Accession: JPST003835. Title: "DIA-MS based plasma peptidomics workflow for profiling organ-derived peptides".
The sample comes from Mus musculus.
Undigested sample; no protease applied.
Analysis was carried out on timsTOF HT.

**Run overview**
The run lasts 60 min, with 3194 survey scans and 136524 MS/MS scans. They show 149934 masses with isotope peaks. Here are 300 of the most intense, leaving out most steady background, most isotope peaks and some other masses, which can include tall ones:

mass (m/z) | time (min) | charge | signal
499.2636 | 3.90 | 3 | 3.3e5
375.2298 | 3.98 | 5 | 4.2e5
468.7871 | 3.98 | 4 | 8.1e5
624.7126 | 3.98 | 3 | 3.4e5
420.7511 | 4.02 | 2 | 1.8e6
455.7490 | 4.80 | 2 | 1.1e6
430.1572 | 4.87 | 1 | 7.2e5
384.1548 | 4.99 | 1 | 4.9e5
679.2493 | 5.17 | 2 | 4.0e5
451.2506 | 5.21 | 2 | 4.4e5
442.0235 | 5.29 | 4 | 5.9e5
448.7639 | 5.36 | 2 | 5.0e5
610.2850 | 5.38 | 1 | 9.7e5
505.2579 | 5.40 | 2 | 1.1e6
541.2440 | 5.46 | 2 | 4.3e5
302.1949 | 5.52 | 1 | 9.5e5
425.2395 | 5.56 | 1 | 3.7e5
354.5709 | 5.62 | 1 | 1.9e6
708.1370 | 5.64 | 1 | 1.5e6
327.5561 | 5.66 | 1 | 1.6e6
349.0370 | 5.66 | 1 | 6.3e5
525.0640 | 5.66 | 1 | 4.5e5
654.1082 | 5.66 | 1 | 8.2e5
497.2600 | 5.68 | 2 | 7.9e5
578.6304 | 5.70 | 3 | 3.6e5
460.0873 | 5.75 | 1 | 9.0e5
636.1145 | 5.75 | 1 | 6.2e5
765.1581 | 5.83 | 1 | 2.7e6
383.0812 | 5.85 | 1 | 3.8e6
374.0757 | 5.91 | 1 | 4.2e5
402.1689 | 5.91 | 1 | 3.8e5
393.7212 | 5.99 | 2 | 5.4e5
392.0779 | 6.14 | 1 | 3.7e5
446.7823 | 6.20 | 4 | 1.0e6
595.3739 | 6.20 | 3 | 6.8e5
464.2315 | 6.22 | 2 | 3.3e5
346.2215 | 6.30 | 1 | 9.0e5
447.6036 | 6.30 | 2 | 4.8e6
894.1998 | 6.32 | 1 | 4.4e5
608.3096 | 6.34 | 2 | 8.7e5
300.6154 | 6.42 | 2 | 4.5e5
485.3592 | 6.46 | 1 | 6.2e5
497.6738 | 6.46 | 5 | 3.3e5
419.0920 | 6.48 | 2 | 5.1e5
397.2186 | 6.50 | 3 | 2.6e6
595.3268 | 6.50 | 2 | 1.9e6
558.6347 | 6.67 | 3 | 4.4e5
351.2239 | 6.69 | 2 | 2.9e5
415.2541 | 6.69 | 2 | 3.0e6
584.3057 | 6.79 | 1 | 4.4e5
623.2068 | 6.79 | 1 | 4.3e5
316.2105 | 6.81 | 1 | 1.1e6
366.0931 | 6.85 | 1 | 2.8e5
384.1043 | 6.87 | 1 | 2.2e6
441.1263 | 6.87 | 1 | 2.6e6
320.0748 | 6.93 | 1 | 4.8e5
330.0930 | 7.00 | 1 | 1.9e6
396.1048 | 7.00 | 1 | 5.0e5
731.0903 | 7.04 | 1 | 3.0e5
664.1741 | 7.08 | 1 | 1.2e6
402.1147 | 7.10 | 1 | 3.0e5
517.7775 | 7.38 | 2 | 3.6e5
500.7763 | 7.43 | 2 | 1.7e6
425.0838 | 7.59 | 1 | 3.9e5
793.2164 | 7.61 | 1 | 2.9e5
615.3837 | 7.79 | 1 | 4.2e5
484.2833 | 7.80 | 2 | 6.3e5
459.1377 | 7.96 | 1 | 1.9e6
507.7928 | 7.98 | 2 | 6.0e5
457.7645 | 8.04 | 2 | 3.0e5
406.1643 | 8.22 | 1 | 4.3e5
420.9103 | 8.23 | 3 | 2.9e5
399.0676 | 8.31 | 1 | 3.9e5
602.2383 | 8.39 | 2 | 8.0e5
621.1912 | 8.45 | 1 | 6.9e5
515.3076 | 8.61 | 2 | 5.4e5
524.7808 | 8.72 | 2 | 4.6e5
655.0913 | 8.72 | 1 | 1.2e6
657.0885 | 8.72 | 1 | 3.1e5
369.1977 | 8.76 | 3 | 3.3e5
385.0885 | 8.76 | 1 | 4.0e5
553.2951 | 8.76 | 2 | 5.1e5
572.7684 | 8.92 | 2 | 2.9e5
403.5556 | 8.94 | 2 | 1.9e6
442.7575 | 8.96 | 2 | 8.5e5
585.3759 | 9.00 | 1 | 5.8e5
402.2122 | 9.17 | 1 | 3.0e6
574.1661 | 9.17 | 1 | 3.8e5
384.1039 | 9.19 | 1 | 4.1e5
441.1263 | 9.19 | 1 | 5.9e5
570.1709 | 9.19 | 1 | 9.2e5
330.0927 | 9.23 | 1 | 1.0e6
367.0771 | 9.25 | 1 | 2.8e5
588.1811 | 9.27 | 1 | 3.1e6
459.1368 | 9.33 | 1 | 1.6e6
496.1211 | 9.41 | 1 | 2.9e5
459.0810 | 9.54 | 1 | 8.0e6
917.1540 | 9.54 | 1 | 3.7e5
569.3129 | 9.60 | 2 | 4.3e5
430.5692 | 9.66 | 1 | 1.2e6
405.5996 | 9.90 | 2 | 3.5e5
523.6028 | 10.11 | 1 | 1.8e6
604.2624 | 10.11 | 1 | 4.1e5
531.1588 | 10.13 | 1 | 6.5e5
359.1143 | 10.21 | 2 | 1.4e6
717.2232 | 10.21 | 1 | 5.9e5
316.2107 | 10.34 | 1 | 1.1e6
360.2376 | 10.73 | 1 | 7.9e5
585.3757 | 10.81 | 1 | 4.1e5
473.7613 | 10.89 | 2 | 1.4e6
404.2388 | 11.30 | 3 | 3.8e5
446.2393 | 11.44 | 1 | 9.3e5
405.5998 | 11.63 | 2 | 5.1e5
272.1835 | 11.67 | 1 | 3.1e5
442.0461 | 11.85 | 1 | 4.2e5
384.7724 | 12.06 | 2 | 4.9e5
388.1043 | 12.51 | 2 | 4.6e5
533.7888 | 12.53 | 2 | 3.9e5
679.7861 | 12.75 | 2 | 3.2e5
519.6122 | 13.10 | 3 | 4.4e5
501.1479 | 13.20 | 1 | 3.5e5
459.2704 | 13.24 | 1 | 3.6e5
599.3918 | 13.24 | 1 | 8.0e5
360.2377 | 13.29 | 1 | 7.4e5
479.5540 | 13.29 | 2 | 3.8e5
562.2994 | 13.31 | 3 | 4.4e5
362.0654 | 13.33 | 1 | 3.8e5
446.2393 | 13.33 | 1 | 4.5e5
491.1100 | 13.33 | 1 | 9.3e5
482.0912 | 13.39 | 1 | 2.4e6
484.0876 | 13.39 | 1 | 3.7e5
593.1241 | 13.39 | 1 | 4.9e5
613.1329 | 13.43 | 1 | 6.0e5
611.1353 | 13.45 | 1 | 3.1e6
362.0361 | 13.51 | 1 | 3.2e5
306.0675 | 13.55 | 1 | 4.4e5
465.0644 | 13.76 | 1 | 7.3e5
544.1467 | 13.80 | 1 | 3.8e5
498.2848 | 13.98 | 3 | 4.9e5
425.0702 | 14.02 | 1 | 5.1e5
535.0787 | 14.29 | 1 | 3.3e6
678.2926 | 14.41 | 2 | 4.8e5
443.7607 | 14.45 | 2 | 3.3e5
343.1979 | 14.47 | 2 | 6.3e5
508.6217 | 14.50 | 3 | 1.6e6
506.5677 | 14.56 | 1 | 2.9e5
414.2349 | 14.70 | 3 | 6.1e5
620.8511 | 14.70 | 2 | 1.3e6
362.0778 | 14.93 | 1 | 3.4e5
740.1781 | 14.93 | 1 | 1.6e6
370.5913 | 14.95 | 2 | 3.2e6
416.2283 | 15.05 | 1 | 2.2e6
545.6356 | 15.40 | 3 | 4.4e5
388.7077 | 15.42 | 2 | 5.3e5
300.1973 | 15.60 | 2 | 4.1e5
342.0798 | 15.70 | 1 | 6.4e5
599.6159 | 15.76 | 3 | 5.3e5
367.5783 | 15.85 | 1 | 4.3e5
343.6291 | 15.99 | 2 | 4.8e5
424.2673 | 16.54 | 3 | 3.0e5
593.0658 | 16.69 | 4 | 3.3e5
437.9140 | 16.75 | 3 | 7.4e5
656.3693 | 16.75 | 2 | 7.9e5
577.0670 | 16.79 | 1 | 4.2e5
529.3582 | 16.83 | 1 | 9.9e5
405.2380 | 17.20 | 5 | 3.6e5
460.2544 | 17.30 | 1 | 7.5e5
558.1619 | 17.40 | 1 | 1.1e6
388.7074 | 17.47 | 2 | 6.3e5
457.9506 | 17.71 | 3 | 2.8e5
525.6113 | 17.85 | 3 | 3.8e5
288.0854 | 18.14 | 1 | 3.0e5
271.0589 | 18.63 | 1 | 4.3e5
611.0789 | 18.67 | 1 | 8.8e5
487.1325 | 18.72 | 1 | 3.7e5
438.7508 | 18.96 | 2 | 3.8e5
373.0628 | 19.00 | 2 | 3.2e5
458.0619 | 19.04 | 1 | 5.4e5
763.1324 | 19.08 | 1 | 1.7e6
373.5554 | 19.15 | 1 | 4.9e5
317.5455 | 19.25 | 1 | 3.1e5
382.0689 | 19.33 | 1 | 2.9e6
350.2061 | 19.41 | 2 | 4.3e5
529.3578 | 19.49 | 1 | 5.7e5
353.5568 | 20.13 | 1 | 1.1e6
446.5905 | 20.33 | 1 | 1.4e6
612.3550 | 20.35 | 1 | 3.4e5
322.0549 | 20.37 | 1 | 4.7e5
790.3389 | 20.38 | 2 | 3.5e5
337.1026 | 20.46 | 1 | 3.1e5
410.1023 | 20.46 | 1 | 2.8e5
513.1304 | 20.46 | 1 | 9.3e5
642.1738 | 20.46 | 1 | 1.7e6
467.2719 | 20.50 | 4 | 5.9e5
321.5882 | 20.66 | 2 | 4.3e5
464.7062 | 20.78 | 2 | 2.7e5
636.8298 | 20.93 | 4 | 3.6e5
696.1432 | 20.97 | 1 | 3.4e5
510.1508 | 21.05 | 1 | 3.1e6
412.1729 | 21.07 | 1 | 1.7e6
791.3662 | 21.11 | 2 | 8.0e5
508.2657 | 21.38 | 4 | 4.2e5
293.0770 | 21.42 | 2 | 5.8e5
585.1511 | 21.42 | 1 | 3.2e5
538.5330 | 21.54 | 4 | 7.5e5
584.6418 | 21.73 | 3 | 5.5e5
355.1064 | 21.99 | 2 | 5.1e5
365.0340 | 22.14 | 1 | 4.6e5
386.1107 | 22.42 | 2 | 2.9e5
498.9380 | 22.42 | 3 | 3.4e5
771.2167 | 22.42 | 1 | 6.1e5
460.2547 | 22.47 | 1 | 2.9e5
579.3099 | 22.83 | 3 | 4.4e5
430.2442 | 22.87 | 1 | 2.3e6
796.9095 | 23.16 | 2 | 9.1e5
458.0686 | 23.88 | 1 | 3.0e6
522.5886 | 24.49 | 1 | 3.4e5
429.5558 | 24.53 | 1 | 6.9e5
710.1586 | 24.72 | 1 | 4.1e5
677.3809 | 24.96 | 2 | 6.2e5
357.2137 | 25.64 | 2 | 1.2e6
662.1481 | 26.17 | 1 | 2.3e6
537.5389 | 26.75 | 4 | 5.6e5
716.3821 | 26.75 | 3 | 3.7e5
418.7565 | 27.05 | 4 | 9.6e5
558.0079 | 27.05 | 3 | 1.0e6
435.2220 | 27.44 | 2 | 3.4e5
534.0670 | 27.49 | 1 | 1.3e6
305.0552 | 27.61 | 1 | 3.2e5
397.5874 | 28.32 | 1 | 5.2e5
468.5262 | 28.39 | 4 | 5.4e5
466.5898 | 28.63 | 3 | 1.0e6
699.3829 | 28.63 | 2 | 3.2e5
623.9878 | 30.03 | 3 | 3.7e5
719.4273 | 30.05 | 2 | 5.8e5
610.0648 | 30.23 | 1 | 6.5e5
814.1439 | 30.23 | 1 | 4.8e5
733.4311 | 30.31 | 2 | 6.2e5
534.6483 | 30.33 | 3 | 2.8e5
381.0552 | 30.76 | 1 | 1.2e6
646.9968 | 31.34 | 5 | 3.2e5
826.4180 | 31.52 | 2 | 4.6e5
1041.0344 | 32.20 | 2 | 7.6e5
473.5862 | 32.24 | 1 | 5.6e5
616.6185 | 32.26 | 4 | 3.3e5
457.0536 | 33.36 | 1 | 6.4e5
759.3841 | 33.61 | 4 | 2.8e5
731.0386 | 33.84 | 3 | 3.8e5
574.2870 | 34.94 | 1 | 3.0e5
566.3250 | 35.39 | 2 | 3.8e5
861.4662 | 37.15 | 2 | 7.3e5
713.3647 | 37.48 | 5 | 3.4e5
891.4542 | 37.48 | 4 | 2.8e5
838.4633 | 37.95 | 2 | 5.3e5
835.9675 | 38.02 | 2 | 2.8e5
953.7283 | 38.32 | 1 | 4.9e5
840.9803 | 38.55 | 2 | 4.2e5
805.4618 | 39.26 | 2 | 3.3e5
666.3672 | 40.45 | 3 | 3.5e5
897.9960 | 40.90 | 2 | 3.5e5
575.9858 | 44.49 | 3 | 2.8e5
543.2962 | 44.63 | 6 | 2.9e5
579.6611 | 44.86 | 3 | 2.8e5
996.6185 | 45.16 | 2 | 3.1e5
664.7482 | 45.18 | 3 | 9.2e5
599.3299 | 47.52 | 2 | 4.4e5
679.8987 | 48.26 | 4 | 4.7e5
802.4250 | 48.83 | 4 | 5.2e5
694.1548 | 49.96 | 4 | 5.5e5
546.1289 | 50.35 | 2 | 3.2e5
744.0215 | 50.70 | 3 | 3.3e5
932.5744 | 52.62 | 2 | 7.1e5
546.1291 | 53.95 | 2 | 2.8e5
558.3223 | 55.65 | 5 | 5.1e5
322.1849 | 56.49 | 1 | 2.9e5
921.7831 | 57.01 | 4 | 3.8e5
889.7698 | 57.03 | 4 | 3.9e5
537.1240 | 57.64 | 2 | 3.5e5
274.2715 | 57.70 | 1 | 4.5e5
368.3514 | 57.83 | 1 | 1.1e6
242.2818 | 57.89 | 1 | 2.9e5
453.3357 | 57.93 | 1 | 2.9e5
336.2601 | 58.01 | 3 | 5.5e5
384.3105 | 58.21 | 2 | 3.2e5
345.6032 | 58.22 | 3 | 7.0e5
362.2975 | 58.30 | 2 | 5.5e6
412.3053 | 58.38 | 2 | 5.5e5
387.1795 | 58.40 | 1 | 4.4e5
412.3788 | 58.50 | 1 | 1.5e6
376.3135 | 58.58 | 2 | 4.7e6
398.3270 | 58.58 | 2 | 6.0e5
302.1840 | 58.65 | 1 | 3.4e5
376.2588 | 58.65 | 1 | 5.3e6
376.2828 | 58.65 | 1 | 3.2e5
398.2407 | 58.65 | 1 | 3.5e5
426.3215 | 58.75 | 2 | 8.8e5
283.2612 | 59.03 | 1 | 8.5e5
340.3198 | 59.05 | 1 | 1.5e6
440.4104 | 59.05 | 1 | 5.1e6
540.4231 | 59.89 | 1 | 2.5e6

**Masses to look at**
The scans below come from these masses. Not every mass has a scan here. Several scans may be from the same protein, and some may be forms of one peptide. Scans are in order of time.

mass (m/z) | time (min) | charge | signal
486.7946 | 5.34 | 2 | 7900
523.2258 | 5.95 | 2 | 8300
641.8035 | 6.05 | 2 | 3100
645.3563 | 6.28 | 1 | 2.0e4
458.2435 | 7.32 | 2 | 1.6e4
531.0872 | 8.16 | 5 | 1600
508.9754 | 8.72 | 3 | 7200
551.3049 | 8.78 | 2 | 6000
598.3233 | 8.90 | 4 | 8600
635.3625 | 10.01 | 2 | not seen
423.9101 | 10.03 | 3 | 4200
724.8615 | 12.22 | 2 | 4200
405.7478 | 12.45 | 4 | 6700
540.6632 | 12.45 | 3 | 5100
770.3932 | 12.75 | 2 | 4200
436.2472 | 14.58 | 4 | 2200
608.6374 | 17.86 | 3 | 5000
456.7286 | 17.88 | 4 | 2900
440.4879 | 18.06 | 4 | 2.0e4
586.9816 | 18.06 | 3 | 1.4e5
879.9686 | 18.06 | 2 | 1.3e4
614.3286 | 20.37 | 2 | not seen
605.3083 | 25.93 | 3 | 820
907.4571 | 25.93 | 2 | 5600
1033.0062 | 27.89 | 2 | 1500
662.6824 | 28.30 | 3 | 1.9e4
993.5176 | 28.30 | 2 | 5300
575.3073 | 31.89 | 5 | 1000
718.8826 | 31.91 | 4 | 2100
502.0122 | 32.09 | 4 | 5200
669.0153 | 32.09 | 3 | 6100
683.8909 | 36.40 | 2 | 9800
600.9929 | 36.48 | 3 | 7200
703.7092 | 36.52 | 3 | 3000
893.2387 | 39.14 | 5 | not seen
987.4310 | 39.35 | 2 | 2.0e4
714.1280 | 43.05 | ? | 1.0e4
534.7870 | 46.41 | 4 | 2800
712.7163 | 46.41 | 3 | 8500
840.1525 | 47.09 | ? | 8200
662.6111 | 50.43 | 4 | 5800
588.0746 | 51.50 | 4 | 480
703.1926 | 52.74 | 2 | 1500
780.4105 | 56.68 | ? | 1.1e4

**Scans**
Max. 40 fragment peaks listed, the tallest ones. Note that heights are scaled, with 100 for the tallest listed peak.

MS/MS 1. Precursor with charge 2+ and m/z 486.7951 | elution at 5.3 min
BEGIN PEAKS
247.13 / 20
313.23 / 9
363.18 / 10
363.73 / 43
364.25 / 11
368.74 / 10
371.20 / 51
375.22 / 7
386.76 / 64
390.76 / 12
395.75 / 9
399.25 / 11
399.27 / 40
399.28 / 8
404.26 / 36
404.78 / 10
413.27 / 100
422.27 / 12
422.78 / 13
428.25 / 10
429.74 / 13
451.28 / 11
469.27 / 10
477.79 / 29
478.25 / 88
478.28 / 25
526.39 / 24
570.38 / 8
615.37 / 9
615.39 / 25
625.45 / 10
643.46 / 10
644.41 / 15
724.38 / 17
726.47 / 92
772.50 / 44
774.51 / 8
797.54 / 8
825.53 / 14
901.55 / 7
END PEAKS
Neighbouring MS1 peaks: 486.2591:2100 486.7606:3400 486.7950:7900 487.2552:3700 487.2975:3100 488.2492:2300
Rank 1: AEKRIKVE (0.95)
Explained peaks:
ion	m/z
b7^2	413.27
b6	726.47
y6^2	386.76
y6	772.50
b6^2	363.73
b7-H2O^2	404.26
parent-H2O^2	477.79
parent-NH3^2	478.28
internal KRIK	526.39
y2	247.13
y5	644.41
b7	825.53
y7^2	451.28
a7	797.54
y7	901.55
y3	375.22

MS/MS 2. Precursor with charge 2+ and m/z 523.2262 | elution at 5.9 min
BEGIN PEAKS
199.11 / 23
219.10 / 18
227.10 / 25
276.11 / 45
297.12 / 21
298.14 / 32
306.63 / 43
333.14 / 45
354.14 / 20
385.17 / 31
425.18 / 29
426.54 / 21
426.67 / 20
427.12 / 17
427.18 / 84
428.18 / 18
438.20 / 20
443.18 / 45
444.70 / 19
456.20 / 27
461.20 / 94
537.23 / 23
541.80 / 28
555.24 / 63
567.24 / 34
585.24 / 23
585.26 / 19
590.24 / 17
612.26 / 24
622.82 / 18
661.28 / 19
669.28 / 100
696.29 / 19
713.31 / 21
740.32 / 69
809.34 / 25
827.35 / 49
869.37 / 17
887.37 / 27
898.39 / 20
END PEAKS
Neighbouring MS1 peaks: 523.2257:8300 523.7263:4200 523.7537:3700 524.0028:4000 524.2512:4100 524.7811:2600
Rank 1: SAPEAEQGGAE (0.99)
Explained peaks:
ion	m/z
y5	461.20
internal PEAE	427.18
internal PEAEQ	555.24
b9	827.35
y5-H2O	443.18
y4	333.14
b6-H2O	567.24
internal APE	298.14
b4	385.17
b5	456.20
y9	887.37
internal PE	227.10
b9-H2O	809.34
internal PEAEQG	612.26
internal PE-CO	199.11
b7	713.31
b10	898.39
b5-H2O	438.20
y7	661.28
b6	585.26
y2	219.10
y6	590.24
y9-H2O	869.37

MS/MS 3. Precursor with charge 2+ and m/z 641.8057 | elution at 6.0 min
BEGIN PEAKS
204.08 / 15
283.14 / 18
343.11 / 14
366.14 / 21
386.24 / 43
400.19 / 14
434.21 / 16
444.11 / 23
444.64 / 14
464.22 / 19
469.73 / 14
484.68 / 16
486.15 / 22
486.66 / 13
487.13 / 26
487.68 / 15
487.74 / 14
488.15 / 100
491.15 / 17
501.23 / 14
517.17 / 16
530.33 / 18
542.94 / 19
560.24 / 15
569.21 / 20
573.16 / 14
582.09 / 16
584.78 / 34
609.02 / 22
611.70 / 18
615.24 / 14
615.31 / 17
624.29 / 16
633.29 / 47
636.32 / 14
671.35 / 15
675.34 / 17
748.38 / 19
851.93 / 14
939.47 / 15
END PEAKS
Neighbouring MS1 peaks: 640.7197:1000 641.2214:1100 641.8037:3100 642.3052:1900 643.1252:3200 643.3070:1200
Rank 1: NPAGPGSSGGDPAAK (0.90)
Explained peaks:
ion	m/z
parent-NH3^2	633.29
y4	386.24
y14^2	584.78
b3	283.14
y7	615.31

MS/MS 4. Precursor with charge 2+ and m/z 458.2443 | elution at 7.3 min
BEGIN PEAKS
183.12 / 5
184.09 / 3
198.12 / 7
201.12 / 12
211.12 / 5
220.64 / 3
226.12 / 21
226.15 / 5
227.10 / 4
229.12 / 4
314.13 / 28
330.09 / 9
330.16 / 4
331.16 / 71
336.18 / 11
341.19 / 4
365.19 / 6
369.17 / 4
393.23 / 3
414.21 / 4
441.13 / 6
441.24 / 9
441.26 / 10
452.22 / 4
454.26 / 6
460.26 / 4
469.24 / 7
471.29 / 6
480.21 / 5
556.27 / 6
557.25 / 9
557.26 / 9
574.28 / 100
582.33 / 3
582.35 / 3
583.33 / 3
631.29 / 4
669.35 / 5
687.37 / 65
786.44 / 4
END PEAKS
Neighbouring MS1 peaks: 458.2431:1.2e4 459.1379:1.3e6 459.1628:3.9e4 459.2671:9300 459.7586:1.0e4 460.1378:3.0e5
Rank 1: EVIDKPQS (0.90)
Explained peaks:
ion	m/z
y5	574.28
y3	331.16
y6	687.37
y3-NH3	314.13
internal PQ	226.12
a2	201.12
y5-NH3	557.26
y4-H2O	441.24
internal DKPQ	469.24
y5-H2O	556.27
internal IDKP	454.26
b2	229.12
y7	786.44

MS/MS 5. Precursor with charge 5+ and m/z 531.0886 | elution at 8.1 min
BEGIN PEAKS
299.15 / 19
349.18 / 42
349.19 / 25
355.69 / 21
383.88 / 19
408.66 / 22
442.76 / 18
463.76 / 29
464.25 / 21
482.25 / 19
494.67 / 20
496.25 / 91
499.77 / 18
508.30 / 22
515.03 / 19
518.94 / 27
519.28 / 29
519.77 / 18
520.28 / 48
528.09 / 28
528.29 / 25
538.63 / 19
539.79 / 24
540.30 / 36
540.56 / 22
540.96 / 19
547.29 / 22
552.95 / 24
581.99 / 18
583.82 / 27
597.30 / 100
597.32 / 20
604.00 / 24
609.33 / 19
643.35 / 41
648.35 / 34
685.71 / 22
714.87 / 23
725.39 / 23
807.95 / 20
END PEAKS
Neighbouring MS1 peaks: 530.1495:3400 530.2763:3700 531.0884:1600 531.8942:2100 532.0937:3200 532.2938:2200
Rank 1: NRARPDAEKKEMKTITGKTFSSR (0.90)
Explained peaks:
ion	m/z
y5	597.30
y4	496.25
y3	349.18
y10-H2O^2	540.30
b11^2	648.35
b10^2	583.82
b13^3	518.94
y6	725.39
b18^3	685.71
internal KTFS	464.25
b6^2	355.69
y14^3	538.63
y5^2	299.15
b9^2	519.77

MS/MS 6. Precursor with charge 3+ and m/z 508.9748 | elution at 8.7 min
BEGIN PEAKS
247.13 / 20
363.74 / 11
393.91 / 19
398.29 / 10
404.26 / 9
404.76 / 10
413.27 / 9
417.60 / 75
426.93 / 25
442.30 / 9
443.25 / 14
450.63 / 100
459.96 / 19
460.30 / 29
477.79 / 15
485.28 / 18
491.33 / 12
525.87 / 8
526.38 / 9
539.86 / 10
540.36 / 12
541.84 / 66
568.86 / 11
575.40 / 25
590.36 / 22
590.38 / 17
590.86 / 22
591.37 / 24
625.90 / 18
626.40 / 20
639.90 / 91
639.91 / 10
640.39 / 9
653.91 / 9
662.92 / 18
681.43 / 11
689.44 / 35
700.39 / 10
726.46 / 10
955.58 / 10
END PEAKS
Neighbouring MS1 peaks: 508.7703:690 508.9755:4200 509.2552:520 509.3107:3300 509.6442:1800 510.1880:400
Against scan 1, this peptide measures about 552.33 Da heavier. Shared peaks include that scan's b6, b6^2, b7^2 and y2. Shifted by that mass, divided by the ion's charge: that scan's y6^2 to 662.92 (y11^2 here).
Rank 1: AEKRIKVEKPVVE (0.99)
Explained peaks:
ion	m/z
b11^2	639.90
b9^2	541.84
b12^2	689.44
b10^2+i	590.86
b10^2	590.36
y2	247.13
y11^2	662.92
b4	485.28
b8^2	477.79
y4	443.25
b6^2	363.74
b7-NH3^2	404.76
y6	700.39
b6	726.46
internal KRI	398.29
b7^2	413.27
y11-H2O^2	653.91
internal KRIK	526.38
b7-H2O^2	404.26

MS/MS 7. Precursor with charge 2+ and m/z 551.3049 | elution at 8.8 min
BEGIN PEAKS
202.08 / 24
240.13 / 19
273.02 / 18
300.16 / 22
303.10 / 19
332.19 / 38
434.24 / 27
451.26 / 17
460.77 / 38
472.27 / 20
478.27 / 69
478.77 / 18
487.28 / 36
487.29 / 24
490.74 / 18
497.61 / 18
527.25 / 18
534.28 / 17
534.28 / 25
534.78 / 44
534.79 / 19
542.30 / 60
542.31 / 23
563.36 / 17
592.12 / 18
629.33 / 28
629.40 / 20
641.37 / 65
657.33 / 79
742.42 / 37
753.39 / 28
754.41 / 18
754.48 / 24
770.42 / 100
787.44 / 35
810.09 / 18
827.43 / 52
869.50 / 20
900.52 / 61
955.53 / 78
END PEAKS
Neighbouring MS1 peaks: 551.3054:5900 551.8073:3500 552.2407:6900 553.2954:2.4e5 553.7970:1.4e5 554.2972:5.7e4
Rank 1: SNLDRALGKQ (0.99)
Explained peaks:
ion	m/z
b7	770.42
b6	657.33
b9	955.53
b9^2	478.27
y8	900.52
parent-H2O^2	542.30
b8	827.43
y3	332.19
a7	742.42
y7	787.44
a6	629.33
b7-NH3	753.39
b2	202.08

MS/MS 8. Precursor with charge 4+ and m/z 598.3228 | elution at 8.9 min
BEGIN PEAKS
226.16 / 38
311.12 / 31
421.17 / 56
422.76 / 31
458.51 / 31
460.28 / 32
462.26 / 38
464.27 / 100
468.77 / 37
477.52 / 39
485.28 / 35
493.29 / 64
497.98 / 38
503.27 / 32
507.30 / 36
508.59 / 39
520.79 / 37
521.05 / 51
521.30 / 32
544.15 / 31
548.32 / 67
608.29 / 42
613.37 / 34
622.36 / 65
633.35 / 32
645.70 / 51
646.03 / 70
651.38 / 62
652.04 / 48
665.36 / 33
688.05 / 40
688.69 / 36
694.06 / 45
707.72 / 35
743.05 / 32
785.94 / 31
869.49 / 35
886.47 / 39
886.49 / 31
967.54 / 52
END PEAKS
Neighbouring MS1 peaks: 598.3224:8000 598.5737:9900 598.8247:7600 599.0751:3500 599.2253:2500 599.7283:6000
Rank 1: KSSATVGPKAPAVGKKASQASQEY (0.60)
Explained peaks:
ion	m/z
b10^2	464.27
b12^2	548.32
b20^3	622.36
b21^3	651.38
y3-H2O	421.17
b21-H2O^2	967.54
b22^3	694.06
y2	311.12

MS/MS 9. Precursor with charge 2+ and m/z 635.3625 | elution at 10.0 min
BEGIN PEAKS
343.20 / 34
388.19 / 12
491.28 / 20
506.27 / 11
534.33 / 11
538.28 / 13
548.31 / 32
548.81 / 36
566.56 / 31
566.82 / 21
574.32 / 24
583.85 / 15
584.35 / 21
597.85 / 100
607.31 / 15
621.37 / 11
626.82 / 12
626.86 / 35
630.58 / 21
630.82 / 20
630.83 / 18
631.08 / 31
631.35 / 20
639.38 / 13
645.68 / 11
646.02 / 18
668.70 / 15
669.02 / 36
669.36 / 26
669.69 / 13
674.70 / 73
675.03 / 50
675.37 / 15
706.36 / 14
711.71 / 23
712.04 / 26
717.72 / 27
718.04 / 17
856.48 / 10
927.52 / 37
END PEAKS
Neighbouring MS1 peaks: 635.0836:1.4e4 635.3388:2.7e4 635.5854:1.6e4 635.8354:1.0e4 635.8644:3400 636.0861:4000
Rank 1: KSSATVGPKAPAVG (0.90)
Explained peaks:
ion	m/z
b13^2	597.85
b10	927.52
b12^2+i	548.81
parent-NH3^2	626.86
y4	343.20
b12^2	548.31
b6	574.32
b7	631.35
y7	639.38
b9	856.48

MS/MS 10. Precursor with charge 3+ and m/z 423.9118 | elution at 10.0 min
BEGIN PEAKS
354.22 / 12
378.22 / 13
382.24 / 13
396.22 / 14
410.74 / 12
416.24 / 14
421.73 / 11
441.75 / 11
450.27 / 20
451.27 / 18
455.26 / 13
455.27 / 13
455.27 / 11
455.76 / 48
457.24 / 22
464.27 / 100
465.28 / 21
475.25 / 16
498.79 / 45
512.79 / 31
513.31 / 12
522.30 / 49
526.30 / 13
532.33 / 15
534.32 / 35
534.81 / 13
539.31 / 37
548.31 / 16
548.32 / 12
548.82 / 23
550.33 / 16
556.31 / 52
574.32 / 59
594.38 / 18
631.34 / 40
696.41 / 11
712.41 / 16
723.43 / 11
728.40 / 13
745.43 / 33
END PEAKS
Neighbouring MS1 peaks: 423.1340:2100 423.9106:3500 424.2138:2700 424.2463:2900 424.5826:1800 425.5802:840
Same neutral mass as scan 9, in a different charge state and at about the same time. Recurring here: scan 9's b6, b7 and b12^2.
Rank 1: KSSATVGPKAPAVG (0.99)
Explained peaks:
ion	m/z
b10^2	464.27
b6	574.32
b6-H2O	556.31
b10-NH3^2	455.76
b7	631.34
b12-H2O^2	539.31
b11^2	512.79
b5-H2O	457.24
internal PKAPA	465.28
b5	475.25
b12^2	548.31
b10-H2O^2	455.26
b8	728.40
internal VGPK	382.24
internal GPKA	354.22
y8	696.41

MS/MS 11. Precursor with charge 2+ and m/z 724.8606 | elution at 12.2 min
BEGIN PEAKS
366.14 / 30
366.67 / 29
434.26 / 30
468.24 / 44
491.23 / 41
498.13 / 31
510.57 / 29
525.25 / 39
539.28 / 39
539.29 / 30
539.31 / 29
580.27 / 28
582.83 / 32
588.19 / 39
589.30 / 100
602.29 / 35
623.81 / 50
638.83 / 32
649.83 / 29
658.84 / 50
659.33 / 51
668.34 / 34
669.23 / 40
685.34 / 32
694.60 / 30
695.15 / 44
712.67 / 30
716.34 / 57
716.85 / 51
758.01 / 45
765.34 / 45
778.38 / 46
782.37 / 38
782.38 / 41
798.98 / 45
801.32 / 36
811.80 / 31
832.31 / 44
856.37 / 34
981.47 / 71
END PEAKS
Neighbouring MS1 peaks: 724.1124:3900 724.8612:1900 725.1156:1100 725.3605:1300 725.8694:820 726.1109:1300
Rank 1: SPSPVAQPHSSAGLN (0.99)
Explained peaks:
ion	m/z
y12^2	589.30
y10	981.47
parent-NH3^2	716.34
b14^2+i	659.33
b14^2	658.84
y13-H2O^2	623.81
y8-NH3	765.34
b5	468.24
y8	782.38
b6	539.28
b13^2	602.29
y7	685.34
b14-H2O^2	649.83

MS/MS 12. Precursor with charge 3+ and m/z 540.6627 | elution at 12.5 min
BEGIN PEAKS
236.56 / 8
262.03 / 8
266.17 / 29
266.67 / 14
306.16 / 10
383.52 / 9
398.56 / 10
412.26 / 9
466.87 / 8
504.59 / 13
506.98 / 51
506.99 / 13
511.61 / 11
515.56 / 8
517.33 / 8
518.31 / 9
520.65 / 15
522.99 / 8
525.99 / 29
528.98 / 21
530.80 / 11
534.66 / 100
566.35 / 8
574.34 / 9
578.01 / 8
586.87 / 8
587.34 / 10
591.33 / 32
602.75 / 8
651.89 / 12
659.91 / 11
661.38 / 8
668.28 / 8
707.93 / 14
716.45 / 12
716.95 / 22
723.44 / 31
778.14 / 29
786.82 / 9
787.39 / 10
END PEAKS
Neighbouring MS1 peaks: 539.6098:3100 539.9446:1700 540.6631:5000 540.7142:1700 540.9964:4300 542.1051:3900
Rank 1: TSLKLRKFDSLRR (0.85)
Explained peaks:
ion	m/z
parent-H2O^3	534.66
y12^3	506.98
b12^2	723.44
y4^2	266.17
y11-NH3^2	707.93
y11^2	716.45
y10^2	659.91
y8-NH3^2	530.80
y9-NH3^2	587.34
b4-H2O	412.26
y9-H2O^2	586.87

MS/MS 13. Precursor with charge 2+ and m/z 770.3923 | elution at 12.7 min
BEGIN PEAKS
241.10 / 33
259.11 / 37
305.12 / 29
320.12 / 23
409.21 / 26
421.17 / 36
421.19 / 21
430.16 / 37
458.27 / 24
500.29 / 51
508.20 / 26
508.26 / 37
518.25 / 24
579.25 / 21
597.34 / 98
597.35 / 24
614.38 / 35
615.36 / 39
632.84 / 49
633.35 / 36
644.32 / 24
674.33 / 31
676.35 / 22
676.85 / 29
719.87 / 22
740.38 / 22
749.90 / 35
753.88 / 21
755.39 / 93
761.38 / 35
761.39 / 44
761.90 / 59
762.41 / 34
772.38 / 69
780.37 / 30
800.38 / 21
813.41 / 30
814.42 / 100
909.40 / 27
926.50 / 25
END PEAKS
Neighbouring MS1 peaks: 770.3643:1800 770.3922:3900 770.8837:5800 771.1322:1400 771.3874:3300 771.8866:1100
Rank 1: TSSYSALSEPSRVR (0.90)
Explained peaks:
ion	m/z
parent-H2O^2+i	761.90
y4-NH3	500.29
y11^2	632.84
parent-H2O^2	761.39
b4-H2O	421.17
y5	614.38
b13-H2O^2	674.33
y7-NH3	813.41
y12^2+i	676.85
b5-H2O	508.20
y8-NH3	926.50
y5-NH3	597.35
y12^2	676.35
y13^2	719.87

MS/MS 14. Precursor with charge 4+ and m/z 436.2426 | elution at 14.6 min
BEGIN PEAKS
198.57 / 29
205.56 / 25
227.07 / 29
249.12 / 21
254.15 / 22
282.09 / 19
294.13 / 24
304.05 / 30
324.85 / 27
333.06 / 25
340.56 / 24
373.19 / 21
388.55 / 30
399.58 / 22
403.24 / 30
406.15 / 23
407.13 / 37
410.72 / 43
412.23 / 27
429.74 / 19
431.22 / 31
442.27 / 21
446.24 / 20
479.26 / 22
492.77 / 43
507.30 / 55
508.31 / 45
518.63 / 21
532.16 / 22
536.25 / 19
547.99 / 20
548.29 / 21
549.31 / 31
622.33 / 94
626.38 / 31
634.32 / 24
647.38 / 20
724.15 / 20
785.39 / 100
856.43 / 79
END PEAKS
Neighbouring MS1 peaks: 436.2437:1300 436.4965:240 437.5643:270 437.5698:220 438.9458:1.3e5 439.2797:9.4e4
Rank 1: STKNTILKAYDGRFK (0.90)
Explained peaks:
ion	m/z
y6	785.39
y5	622.33
y7	856.43
y4	507.30
y8^2	492.77
b4	431.22
y9^2	549.31
y4^2	254.15
internal NTIL	442.27
y13^3	518.63

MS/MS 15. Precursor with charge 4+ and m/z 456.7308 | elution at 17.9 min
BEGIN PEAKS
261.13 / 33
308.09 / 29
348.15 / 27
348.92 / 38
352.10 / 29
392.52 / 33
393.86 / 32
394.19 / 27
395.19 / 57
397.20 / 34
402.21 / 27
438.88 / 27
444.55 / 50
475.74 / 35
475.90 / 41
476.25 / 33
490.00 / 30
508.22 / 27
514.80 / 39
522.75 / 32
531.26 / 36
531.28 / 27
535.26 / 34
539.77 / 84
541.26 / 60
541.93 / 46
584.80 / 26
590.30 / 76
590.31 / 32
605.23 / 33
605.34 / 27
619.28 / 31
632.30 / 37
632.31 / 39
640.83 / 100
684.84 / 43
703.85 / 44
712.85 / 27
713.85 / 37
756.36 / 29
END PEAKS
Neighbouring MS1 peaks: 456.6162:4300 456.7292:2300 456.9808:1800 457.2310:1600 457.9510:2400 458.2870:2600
Rank 1: AIQSGSTTQFHFGMRR (0.90)
Explained peaks:
ion	m/z
y10^2	640.83
y8^2	539.77
y9^2	590.30
y12-H2O^2	703.85
y10-NH3^2	632.30
y8-NH3^2	531.26
y7^2	475.74
y9^3	393.86
y13^2	756.36
y12^2	712.85
y6^2	402.21

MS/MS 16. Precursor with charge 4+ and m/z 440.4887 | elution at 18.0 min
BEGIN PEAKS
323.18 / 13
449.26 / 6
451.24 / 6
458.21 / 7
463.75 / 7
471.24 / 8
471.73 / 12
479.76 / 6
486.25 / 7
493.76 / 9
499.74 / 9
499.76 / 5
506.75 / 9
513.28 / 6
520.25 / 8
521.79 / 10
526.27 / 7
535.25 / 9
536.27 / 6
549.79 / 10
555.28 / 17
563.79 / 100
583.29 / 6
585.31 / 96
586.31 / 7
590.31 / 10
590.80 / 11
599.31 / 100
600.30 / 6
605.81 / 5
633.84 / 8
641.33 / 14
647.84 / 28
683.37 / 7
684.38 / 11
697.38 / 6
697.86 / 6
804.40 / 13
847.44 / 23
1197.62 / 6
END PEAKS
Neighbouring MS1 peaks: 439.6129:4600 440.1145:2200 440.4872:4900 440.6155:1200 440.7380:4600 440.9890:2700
Rank 1: KGHYAERVGAGAPVYLA (0.90)
Explained peaks:
ion	m/z
b11^2	563.79
b12^2	599.31
b13^2	647.84
b11-NH3^2	555.28
b3	323.18
b12-NH3^2	590.80
b12-H2O^2	590.31
internal YAER	520.25
b4	486.25
b10-H2O^2	526.27
b12	1197.62
b14^2	697.38
b9^2	499.76

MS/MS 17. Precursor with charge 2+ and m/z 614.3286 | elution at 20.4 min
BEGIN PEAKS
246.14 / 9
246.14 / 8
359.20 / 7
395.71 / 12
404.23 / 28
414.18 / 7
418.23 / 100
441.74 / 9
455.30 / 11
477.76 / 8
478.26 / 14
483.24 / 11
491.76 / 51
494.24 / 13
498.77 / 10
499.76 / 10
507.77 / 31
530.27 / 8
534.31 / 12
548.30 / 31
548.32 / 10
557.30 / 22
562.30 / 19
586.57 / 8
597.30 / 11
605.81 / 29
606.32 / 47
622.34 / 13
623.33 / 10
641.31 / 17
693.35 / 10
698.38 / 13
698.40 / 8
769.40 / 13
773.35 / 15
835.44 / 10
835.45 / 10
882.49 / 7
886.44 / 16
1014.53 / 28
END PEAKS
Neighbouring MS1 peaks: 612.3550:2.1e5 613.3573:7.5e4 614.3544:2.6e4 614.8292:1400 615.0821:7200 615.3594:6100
Rank 1: NVKLNEHFLN (0.99)
Explained peaks:
ion	m/z
b7^2	418.23
b8^2	491.76
y8^2	507.77
b9^2	548.30
parent-NH3^2	605.81
y8	1014.53
y9^2	557.30
y5-H2O	641.31
y7	886.44
y6	773.35
b6	698.38
internal LNEH	494.24
b4	455.30
b8-NH3^2	483.24
y8-H2O^2	498.77
b7	835.44
y4	530.27
y2	246.14
internal EHF	414.18

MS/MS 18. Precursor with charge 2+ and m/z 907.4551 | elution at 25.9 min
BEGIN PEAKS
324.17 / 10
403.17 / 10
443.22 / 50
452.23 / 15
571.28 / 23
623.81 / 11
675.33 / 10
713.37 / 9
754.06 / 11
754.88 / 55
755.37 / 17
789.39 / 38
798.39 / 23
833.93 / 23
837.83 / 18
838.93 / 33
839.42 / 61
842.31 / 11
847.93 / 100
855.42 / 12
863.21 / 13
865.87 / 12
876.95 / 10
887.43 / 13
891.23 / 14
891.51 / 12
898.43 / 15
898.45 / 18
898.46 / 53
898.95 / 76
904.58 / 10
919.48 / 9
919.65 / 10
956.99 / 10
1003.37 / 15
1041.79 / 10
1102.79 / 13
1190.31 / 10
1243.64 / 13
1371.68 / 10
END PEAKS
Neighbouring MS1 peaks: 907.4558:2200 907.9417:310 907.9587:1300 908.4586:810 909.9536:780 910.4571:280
Rank 1: (+42.01)-SGQSLTDRITAAQHSVT (0.90)
Explained peaks:
ion	m/z
b16^2	847.93
parent-NH3^2	898.95
b16-NH3^2	839.42
b14^2	754.88
y4	443.22
b15-H2O^2	789.39
b16-H2O^2	838.93
y5	571.28
b15^2	798.39
y16-H2O^2	833.93
parent-H2O^2	898.45
internal QHSV	452.23
b8	887.43
b12	1243.64
b13	1371.68
internal HSV	324.17

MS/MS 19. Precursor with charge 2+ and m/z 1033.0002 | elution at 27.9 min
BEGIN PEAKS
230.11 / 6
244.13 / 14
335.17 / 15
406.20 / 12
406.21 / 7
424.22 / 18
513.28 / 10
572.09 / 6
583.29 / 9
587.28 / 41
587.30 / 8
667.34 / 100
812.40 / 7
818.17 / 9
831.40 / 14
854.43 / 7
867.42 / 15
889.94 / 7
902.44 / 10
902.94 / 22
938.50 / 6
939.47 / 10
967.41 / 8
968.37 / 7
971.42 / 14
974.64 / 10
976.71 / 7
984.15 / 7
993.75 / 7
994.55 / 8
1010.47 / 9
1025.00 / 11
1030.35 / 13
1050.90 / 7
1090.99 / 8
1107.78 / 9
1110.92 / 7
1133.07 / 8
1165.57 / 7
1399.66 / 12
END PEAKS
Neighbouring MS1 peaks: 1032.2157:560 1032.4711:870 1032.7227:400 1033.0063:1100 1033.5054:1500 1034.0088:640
Rank 1: APPSAYPGPTAPGAYPGPTAPGA (0.60)
Explained peaks:
ion	m/z
y8	667.34
b6	587.28
b5	424.22
b4-H2O	335.17
y3	244.13
b10	939.47
y9-H2O	812.40
b5-H2O	406.21

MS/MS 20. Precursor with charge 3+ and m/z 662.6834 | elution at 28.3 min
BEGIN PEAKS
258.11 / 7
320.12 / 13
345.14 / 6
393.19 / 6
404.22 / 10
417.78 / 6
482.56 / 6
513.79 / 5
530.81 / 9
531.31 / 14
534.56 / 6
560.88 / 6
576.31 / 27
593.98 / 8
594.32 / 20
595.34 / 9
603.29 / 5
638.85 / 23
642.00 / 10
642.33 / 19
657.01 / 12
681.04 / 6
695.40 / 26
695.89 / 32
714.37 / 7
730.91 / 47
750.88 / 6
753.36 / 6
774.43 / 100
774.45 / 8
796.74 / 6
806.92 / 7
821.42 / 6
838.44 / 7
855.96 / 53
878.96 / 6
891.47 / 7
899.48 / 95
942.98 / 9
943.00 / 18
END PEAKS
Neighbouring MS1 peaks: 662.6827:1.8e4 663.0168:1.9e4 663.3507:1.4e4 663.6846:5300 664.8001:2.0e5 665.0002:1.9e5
Relative to scan 13, the neutral mass is about 446.26 Da heavier. Shifted by that mass, divided by the ion's charge: scan 13's y11^2 to 855.96 (y15^2 here), y12^2 to 899.48 (y16^2 here), y13^2 to 943.00 (y17^2 here).
Rank 1: TSSYSALSEPSRVRALVY (0.99)
Explained peaks:
ion	m/z
y14^2	774.43
y16^2	899.48
y15^2	855.96
y13^2	730.91
y12^2+i	695.89
y12^2	695.40
y11^2	638.85
y17^2	943.00
y10^2	595.34
y9^2	530.81
b3-H2O	258.11

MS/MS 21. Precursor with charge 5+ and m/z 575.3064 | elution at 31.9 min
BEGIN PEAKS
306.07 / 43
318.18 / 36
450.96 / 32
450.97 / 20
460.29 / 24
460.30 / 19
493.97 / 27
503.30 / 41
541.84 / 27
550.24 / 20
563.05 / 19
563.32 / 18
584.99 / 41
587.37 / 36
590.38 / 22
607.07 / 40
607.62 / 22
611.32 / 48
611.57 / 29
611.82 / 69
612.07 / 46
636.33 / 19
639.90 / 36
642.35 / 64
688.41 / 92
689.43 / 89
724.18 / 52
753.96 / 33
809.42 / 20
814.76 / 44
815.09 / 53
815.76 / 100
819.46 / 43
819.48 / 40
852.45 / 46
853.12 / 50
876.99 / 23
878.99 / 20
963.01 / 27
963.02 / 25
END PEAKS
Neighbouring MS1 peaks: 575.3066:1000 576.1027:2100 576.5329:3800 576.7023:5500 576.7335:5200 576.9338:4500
Against scan 6, the neutral mass is about 1347.59 Da heavier. Recurring here: scan 6's b9^2, b11^2 and b12^2.
Rank 1: AEKRIKVEKPVVEMDGDEMTRIIW (0.99)
Explained peaks:
ion	m/z
y5	688.41
b12^2	689.43
b17^3	642.35
b22^3	852.45
b21^3	814.76
y6	819.46
b15^3	584.99
b14^2	819.48
y2	318.18
b11^2	639.90
y4	587.37
b13^2	753.96
b9^2	541.84
b17^2	963.01
b15^2	876.99

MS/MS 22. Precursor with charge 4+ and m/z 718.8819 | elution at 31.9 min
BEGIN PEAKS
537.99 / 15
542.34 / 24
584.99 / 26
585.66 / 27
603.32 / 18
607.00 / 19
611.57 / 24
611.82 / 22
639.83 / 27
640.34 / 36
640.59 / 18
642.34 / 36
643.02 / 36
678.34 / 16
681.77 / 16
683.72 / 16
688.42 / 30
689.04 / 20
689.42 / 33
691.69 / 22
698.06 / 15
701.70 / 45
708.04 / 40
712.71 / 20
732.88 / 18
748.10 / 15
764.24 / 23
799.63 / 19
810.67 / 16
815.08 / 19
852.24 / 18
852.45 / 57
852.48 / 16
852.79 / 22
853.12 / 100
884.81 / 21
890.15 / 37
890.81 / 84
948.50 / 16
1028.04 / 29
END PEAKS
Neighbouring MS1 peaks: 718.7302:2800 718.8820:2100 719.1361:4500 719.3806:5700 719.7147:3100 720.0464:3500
Same neutral mass as scan 21, in a different charge state and at about the same time. Shared peaks include that scan's b12^2, b15^3, b17^3, b22^3 and y5.
Rank 1: AEKRIKVEKPVVEMDGDEMTRIIW (0.90)
Explained peaks:
ion	m/z
b22^3	852.45
b23^3	890.15
b17^3	642.34
b12^2	689.42
y5	688.42
b15^3	584.99
y7	948.50

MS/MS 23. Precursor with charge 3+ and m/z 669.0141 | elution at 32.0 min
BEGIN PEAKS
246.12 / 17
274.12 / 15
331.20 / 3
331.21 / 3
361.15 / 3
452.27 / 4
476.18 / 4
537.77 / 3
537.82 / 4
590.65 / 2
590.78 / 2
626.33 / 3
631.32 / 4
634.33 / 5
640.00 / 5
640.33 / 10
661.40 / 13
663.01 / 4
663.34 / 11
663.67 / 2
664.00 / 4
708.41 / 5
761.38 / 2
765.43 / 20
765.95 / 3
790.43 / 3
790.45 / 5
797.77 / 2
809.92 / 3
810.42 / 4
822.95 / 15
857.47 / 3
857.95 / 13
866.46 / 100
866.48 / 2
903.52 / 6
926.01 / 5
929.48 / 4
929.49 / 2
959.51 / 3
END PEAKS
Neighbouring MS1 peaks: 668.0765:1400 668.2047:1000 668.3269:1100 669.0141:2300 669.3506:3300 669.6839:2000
Rank 1: SWSDNWRGIIESKRASL (0.99)
Explained peaks:
ion	m/z
y15^2	866.46
y13^2	765.43
a2	246.12
y14^2	822.95
b2	274.12
y15-NH3^2	857.95
y6	661.40
parent-NH3^3	663.34
y16^3+i	640.33
y8	903.52
y16^3	640.00
y12^2	708.41
y7	790.45
y8^2	452.27
parent-H2O^3	663.01
b4	476.18
y16^2	959.51
b3	361.15
y15-H2O^2	857.47
y6^2	331.20

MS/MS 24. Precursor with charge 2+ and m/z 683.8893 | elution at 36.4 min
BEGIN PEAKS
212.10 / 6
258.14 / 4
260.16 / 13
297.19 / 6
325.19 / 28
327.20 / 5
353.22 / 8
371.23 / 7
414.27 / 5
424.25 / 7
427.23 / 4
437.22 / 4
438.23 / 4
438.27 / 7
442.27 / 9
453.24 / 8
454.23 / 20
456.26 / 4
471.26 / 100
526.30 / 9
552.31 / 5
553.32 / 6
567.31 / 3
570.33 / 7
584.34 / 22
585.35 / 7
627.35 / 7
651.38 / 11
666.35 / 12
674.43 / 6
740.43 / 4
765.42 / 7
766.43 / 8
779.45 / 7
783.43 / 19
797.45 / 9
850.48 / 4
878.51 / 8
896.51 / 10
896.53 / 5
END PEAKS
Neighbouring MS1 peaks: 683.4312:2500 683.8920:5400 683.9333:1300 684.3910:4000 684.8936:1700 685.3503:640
Rank 1: GVTIAQGGVLPNIQ (0.99)
Explained peaks:
ion	m/z
y4	471.26
internal LPN	325.19
y5	584.34
y4-NH3	454.23
b9	783.43
y2	260.16
b8-H2O	666.35
b10	896.51
y8	797.45
b5	442.27
b10-H2O	878.51
y4-H2O	453.24
b4-H2O	353.22
b9-H2O	765.42
internal LPNI	438.27
b7	627.35
b5-H2O	424.25
b6	570.33
b4	371.23
a5	414.27
b6-H2O	552.31
internal GGVL	327.20
b3	258.14
y7	740.43
y5-NH3	567.31

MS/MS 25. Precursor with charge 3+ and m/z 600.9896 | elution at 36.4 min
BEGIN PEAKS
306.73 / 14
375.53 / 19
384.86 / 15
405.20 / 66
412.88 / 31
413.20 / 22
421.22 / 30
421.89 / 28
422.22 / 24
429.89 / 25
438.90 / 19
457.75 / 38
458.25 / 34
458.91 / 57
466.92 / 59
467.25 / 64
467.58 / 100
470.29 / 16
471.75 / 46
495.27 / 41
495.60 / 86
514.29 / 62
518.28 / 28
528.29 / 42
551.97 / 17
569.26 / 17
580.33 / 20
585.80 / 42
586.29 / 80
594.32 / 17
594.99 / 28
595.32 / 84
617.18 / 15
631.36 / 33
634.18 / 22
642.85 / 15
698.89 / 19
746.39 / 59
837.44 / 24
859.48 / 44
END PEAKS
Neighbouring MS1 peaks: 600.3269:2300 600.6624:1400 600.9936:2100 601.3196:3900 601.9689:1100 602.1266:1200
Rank 1: KGEDGVKEVLDILKEE (0.90)
Explained peaks:
ion	m/z
parent-NH3^3	595.32
b6	586.29
y3	405.20
y6	746.39
b9^2	471.75
y7	859.48
b11^2	585.80
b10^2	528.29
y5	631.36
y4	518.28
parent-H2O^3	594.99
b8^2	422.22
b8-H2O^2	413.20
b13^2	698.89
b6-NH3	569.26

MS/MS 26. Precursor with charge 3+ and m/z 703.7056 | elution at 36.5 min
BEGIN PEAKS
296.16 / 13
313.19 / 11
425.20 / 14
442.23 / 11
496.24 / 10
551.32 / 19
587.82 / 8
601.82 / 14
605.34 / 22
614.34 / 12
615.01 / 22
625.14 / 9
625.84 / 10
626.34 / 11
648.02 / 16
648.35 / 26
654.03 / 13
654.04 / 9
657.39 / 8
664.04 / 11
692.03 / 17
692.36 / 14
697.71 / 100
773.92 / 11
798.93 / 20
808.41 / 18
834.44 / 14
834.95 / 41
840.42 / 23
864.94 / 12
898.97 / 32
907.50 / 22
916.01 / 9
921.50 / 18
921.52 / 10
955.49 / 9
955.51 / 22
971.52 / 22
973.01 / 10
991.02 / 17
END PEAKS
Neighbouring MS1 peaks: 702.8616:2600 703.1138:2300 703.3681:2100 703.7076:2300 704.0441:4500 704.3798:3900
Rank 1: QALEASMKPFVSSKQILTM (0.90)
Explained peaks:
ion	m/z
parent-H2O^3	697.71
y16^2	898.97
b18-H2O^2	971.52
y8	907.50
y17^2	955.51
y5	605.34
y14^2	798.93
b15-NH3^2	808.41
b17-NH3^2	921.50
y18^2	991.02
b4-NH3	425.20
y15^2	834.44
b11^2	601.82
b3-NH3	296.16
b16-NH3^2	864.94
b3	313.19
b4	442.23
y11^2+i	626.34
b5-NH3	496.24
y11^2	625.84

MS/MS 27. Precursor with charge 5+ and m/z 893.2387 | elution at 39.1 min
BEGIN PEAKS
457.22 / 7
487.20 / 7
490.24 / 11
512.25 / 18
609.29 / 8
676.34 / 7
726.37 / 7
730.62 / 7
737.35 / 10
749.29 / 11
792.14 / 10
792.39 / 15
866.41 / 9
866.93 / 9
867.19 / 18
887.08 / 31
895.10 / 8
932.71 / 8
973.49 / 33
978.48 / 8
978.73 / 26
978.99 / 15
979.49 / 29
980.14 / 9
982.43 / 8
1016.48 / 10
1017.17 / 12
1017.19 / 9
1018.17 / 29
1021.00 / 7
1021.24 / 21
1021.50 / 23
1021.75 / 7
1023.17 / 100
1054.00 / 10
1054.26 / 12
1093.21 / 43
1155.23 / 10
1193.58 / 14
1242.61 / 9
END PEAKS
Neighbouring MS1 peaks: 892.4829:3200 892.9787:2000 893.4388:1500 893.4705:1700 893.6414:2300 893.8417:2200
Rank 1: unassigned

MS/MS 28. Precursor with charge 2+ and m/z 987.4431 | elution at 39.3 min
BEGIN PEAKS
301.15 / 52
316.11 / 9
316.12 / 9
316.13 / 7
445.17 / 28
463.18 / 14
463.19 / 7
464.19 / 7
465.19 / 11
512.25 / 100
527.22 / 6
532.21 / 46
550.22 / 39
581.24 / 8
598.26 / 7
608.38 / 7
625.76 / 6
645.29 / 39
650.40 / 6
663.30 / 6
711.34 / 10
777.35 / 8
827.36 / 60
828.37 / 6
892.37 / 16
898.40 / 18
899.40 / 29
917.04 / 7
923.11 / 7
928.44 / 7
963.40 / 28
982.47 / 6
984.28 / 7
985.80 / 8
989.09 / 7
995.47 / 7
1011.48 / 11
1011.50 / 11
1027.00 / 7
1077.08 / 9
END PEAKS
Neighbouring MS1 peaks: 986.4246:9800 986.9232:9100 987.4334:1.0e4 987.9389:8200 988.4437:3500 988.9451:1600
Rank 1: (+42.01)-ADSFSLNDALAGSGNPNPQG (0.99)
Explained peaks:
ion	m/z
y5	512.25
y9	827.36
y3	301.15
b5-H2O	532.21
b6-H2O	645.29
b5	550.22
b9	963.40
b4-H2O	445.17
y10	898.40
b8	892.37
b4	463.18
y11	1011.48
b3	316.12
b7	777.35
internal GSGN	316.13
b6	663.30

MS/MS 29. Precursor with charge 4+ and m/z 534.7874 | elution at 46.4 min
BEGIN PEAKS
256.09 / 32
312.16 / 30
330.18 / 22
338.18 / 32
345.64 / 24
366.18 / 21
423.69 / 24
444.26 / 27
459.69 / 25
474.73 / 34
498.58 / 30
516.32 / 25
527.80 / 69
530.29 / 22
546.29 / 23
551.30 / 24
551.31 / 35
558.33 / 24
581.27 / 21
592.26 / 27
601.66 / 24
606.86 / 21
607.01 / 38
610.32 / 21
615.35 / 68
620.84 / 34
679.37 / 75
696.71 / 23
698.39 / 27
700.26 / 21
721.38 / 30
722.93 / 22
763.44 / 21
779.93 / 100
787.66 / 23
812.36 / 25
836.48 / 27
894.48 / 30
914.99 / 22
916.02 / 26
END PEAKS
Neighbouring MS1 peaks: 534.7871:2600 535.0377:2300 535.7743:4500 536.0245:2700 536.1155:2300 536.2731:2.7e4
Rank 1: TTDFLDTIKSNLDRALGKQ (0.90)
Explained peaks:
ion	m/z
y14^2	779.93
y11^2	615.35
y16^3	607.01
y10^2	551.31
y15^2	836.48
y5	516.32
internal KSN	330.18
parent-H2O^4	530.29

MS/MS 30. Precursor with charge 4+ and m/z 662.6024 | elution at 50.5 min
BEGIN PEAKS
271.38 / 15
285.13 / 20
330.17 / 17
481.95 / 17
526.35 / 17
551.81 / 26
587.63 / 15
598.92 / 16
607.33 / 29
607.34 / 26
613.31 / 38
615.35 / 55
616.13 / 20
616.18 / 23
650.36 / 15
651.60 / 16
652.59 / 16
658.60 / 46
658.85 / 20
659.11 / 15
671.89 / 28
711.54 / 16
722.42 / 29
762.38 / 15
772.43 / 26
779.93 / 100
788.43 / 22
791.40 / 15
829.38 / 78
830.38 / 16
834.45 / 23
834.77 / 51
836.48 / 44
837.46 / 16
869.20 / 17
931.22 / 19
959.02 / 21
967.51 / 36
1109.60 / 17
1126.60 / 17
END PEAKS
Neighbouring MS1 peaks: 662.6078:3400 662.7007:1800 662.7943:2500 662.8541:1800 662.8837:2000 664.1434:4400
Relative to scan 29, the neutral mass is about 511.26 Da heavier. Recurring here: that scan's y11^2, y14^2 and y15^2.
Rank 1: HFLNTTDFLDTIKSNLDRALGKQ (0.99)
Explained peaks:
ion	m/z
y14^2	779.93
b7	829.38
y11^2	615.35
b22^3+i	834.77
y15^2	836.48
b5	613.31
y17^2	967.51
y13^2	722.42
y12^2	671.89
b22^3	834.45
y21^3	788.43
y17-NH3^2	959.02
internal LDT	330.17
y13^3	481.95
y22^3	837.46

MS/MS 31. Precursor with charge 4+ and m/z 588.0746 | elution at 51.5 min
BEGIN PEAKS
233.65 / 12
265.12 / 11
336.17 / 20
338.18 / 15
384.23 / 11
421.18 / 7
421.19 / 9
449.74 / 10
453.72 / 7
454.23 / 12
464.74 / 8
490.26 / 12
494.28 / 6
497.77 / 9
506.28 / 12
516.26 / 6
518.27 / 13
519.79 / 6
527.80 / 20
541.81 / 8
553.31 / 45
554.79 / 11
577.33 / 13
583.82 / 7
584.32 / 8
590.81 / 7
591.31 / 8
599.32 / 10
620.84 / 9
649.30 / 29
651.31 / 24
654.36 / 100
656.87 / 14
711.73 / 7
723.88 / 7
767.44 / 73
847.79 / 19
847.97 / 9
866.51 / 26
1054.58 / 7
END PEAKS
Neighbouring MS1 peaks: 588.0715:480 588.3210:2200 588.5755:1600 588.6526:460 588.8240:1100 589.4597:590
Rank 1: VHASLDKFLANVSTVLTSKYR (0.90)
Explained peaks:
ion	m/z
y5	654.36
y6	767.44
y4	553.31
y7	866.51
y9^2	527.80
y2	338.18
y10^2	577.33
b9^2	506.28
y6^2	384.23
b8^2	449.74
b10^2	541.81
y9	1054.58
parent-NH3^4	583.82

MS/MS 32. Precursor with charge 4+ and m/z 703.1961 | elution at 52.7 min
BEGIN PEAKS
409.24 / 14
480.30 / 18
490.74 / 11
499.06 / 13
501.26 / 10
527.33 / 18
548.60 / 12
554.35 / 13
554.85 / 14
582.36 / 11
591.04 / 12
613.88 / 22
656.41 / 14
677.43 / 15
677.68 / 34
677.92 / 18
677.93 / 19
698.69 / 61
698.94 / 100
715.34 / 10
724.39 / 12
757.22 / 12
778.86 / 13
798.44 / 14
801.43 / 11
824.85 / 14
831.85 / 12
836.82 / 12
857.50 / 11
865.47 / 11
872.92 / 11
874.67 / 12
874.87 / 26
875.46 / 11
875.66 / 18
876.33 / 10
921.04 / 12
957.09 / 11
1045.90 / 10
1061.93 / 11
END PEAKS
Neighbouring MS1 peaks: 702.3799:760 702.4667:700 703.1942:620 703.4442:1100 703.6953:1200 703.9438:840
Rank 1: no confident match

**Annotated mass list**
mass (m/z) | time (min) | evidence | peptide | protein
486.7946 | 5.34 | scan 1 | AEKRIKVE | Idh2
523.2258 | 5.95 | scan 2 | SAPEAEQGGAE | Ybx1
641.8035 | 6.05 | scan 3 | NPAGPGSSGGDPAAK | Pawr
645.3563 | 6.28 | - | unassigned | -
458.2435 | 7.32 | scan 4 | EVIDKPQS | -
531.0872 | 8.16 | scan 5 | NRARPDAEKKEMKTITGKTFSSR | Arpc2
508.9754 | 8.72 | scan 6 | AEKRIKVEKPVVE | Idh2
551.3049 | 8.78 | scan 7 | SNLDRALGKQ | Idh2
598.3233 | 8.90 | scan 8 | KSSATVGPKAPAVGKKASQASQEY (uncertain) | H2ax, if the peptide is right
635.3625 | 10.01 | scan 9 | KSSATVGPKAPAVG | H2ax
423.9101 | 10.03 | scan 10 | KSSATVGPKAPAVG | H2ax
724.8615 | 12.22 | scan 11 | SPSPVAQPHSSAGLN | Picalm
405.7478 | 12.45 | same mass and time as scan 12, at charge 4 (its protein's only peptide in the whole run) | TSLKLRKFDSLRR | Mmgt1 (rests on one peptide)
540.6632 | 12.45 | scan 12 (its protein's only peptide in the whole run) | TSLKLRKFDSLRR | Mmgt1 (rests on one peptide)
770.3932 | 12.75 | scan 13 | TSSYSALSEPSRVR | Mecr
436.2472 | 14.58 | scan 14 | STKNTILKAYDGRFK | Idh2
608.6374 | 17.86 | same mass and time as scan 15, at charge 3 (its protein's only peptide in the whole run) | AIQSGSTTQFHFGMRR | Akap9 (rests on one peptide)
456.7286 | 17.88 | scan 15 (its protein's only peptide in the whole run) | AIQSGSTTQFHFGMRR | Akap9 (rests on one peptide)
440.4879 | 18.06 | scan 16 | KGHYAERVGAGAPVYLA | H2ax
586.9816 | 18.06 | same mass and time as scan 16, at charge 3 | KGHYAERVGAGAPVYLA | H2ax
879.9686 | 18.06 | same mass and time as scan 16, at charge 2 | KGHYAERVGAGAPVYLA | H2ax
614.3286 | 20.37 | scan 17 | NVKLNEHFLN | Idh2
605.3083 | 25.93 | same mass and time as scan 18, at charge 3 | (+42.01)-SGQSLTDRITAAQHSVT | Picalm
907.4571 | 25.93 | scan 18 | (+42.01)-SGQSLTDRITAAQHSVT | Picalm
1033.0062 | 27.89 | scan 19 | APPSAYPGPTAPGAYPGPTAPGA (uncertain) | Lgals3, if the peptide is right
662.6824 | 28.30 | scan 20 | TSSYSALSEPSRVRALVY | Mecr
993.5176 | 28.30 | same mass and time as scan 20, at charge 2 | TSSYSALSEPSRVRALVY | Mecr
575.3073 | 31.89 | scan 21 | AEKRIKVEKPVVEMDGDEMTRIIW | Idh2
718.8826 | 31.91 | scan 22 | AEKRIKVEKPVVEMDGDEMTRIIW | Idh2
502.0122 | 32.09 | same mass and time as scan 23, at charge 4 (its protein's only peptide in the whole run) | SWSDNWRGIIESKRASL | Nt5c (rests on one peptide)
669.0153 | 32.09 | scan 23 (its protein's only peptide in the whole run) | SWSDNWRGIIESKRASL | Nt5c (rests on one peptide)
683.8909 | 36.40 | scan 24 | GVTIAQGGVLPNIQ | H2ax (or a close relative)
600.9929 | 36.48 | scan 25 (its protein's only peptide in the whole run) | KGEDGVKEVLDILKEE | Hao2 (rests on one peptide)
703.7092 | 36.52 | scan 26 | QALEASMKPFVSSKQILTM | Mecr
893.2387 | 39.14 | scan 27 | unassigned | -
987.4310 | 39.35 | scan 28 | (+42.01)-ADSFSLNDALAGSGNPNPQG | Lgals3
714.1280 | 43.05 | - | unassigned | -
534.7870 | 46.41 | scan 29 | TTDFLDTIKSNLDRALGKQ | Idh2
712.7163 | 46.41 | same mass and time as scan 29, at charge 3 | TTDFLDTIKSNLDRALGKQ | Idh2
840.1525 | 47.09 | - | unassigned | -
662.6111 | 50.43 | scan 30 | HFLNTTDFLDTIKSNLDRALGKQ | Idh2
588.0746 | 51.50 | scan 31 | VHASLDKFLANVSTVLTSKYR | HBA of Bos taurus (or a close relative), a contaminant
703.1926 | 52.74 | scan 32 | unassigned | -
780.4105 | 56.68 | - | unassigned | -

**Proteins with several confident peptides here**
- Scans 1, 6, 7, 14, 17, 21, 22, 29 and 30: 8 peptides of Isocitrate dehydrogenase [NADP], mitochondrial (Idh2, P54071). These scans cover residues 40-63, 249-263 and 424-452 of its 452 residues.
- Scans 9, 10, 16 and 24: 3 peptides of Histone H2AX (H2ax, P27661). These scans cover residues 37-53, 100-113 and 120-133 of its 143 residues. 1 of the peptides could also come from a close relative. Scan 8 may belong here too.
- Scans 11 and 18: 2 peptides of Phosphatidylinositol-binding clathrin assembly protein (Picalm, Q7M6Y3). These scans cover residues 2-18 and 472-486 of its 660 residues.
- Scans 13, 20 and 26: 3 peptides of Enoyl-[acyl-carrier-protein] reductase, mitochondrial (Mecr, Q9DCS3). These scans cover residues 31-48 and 355-373 of its 373 residues.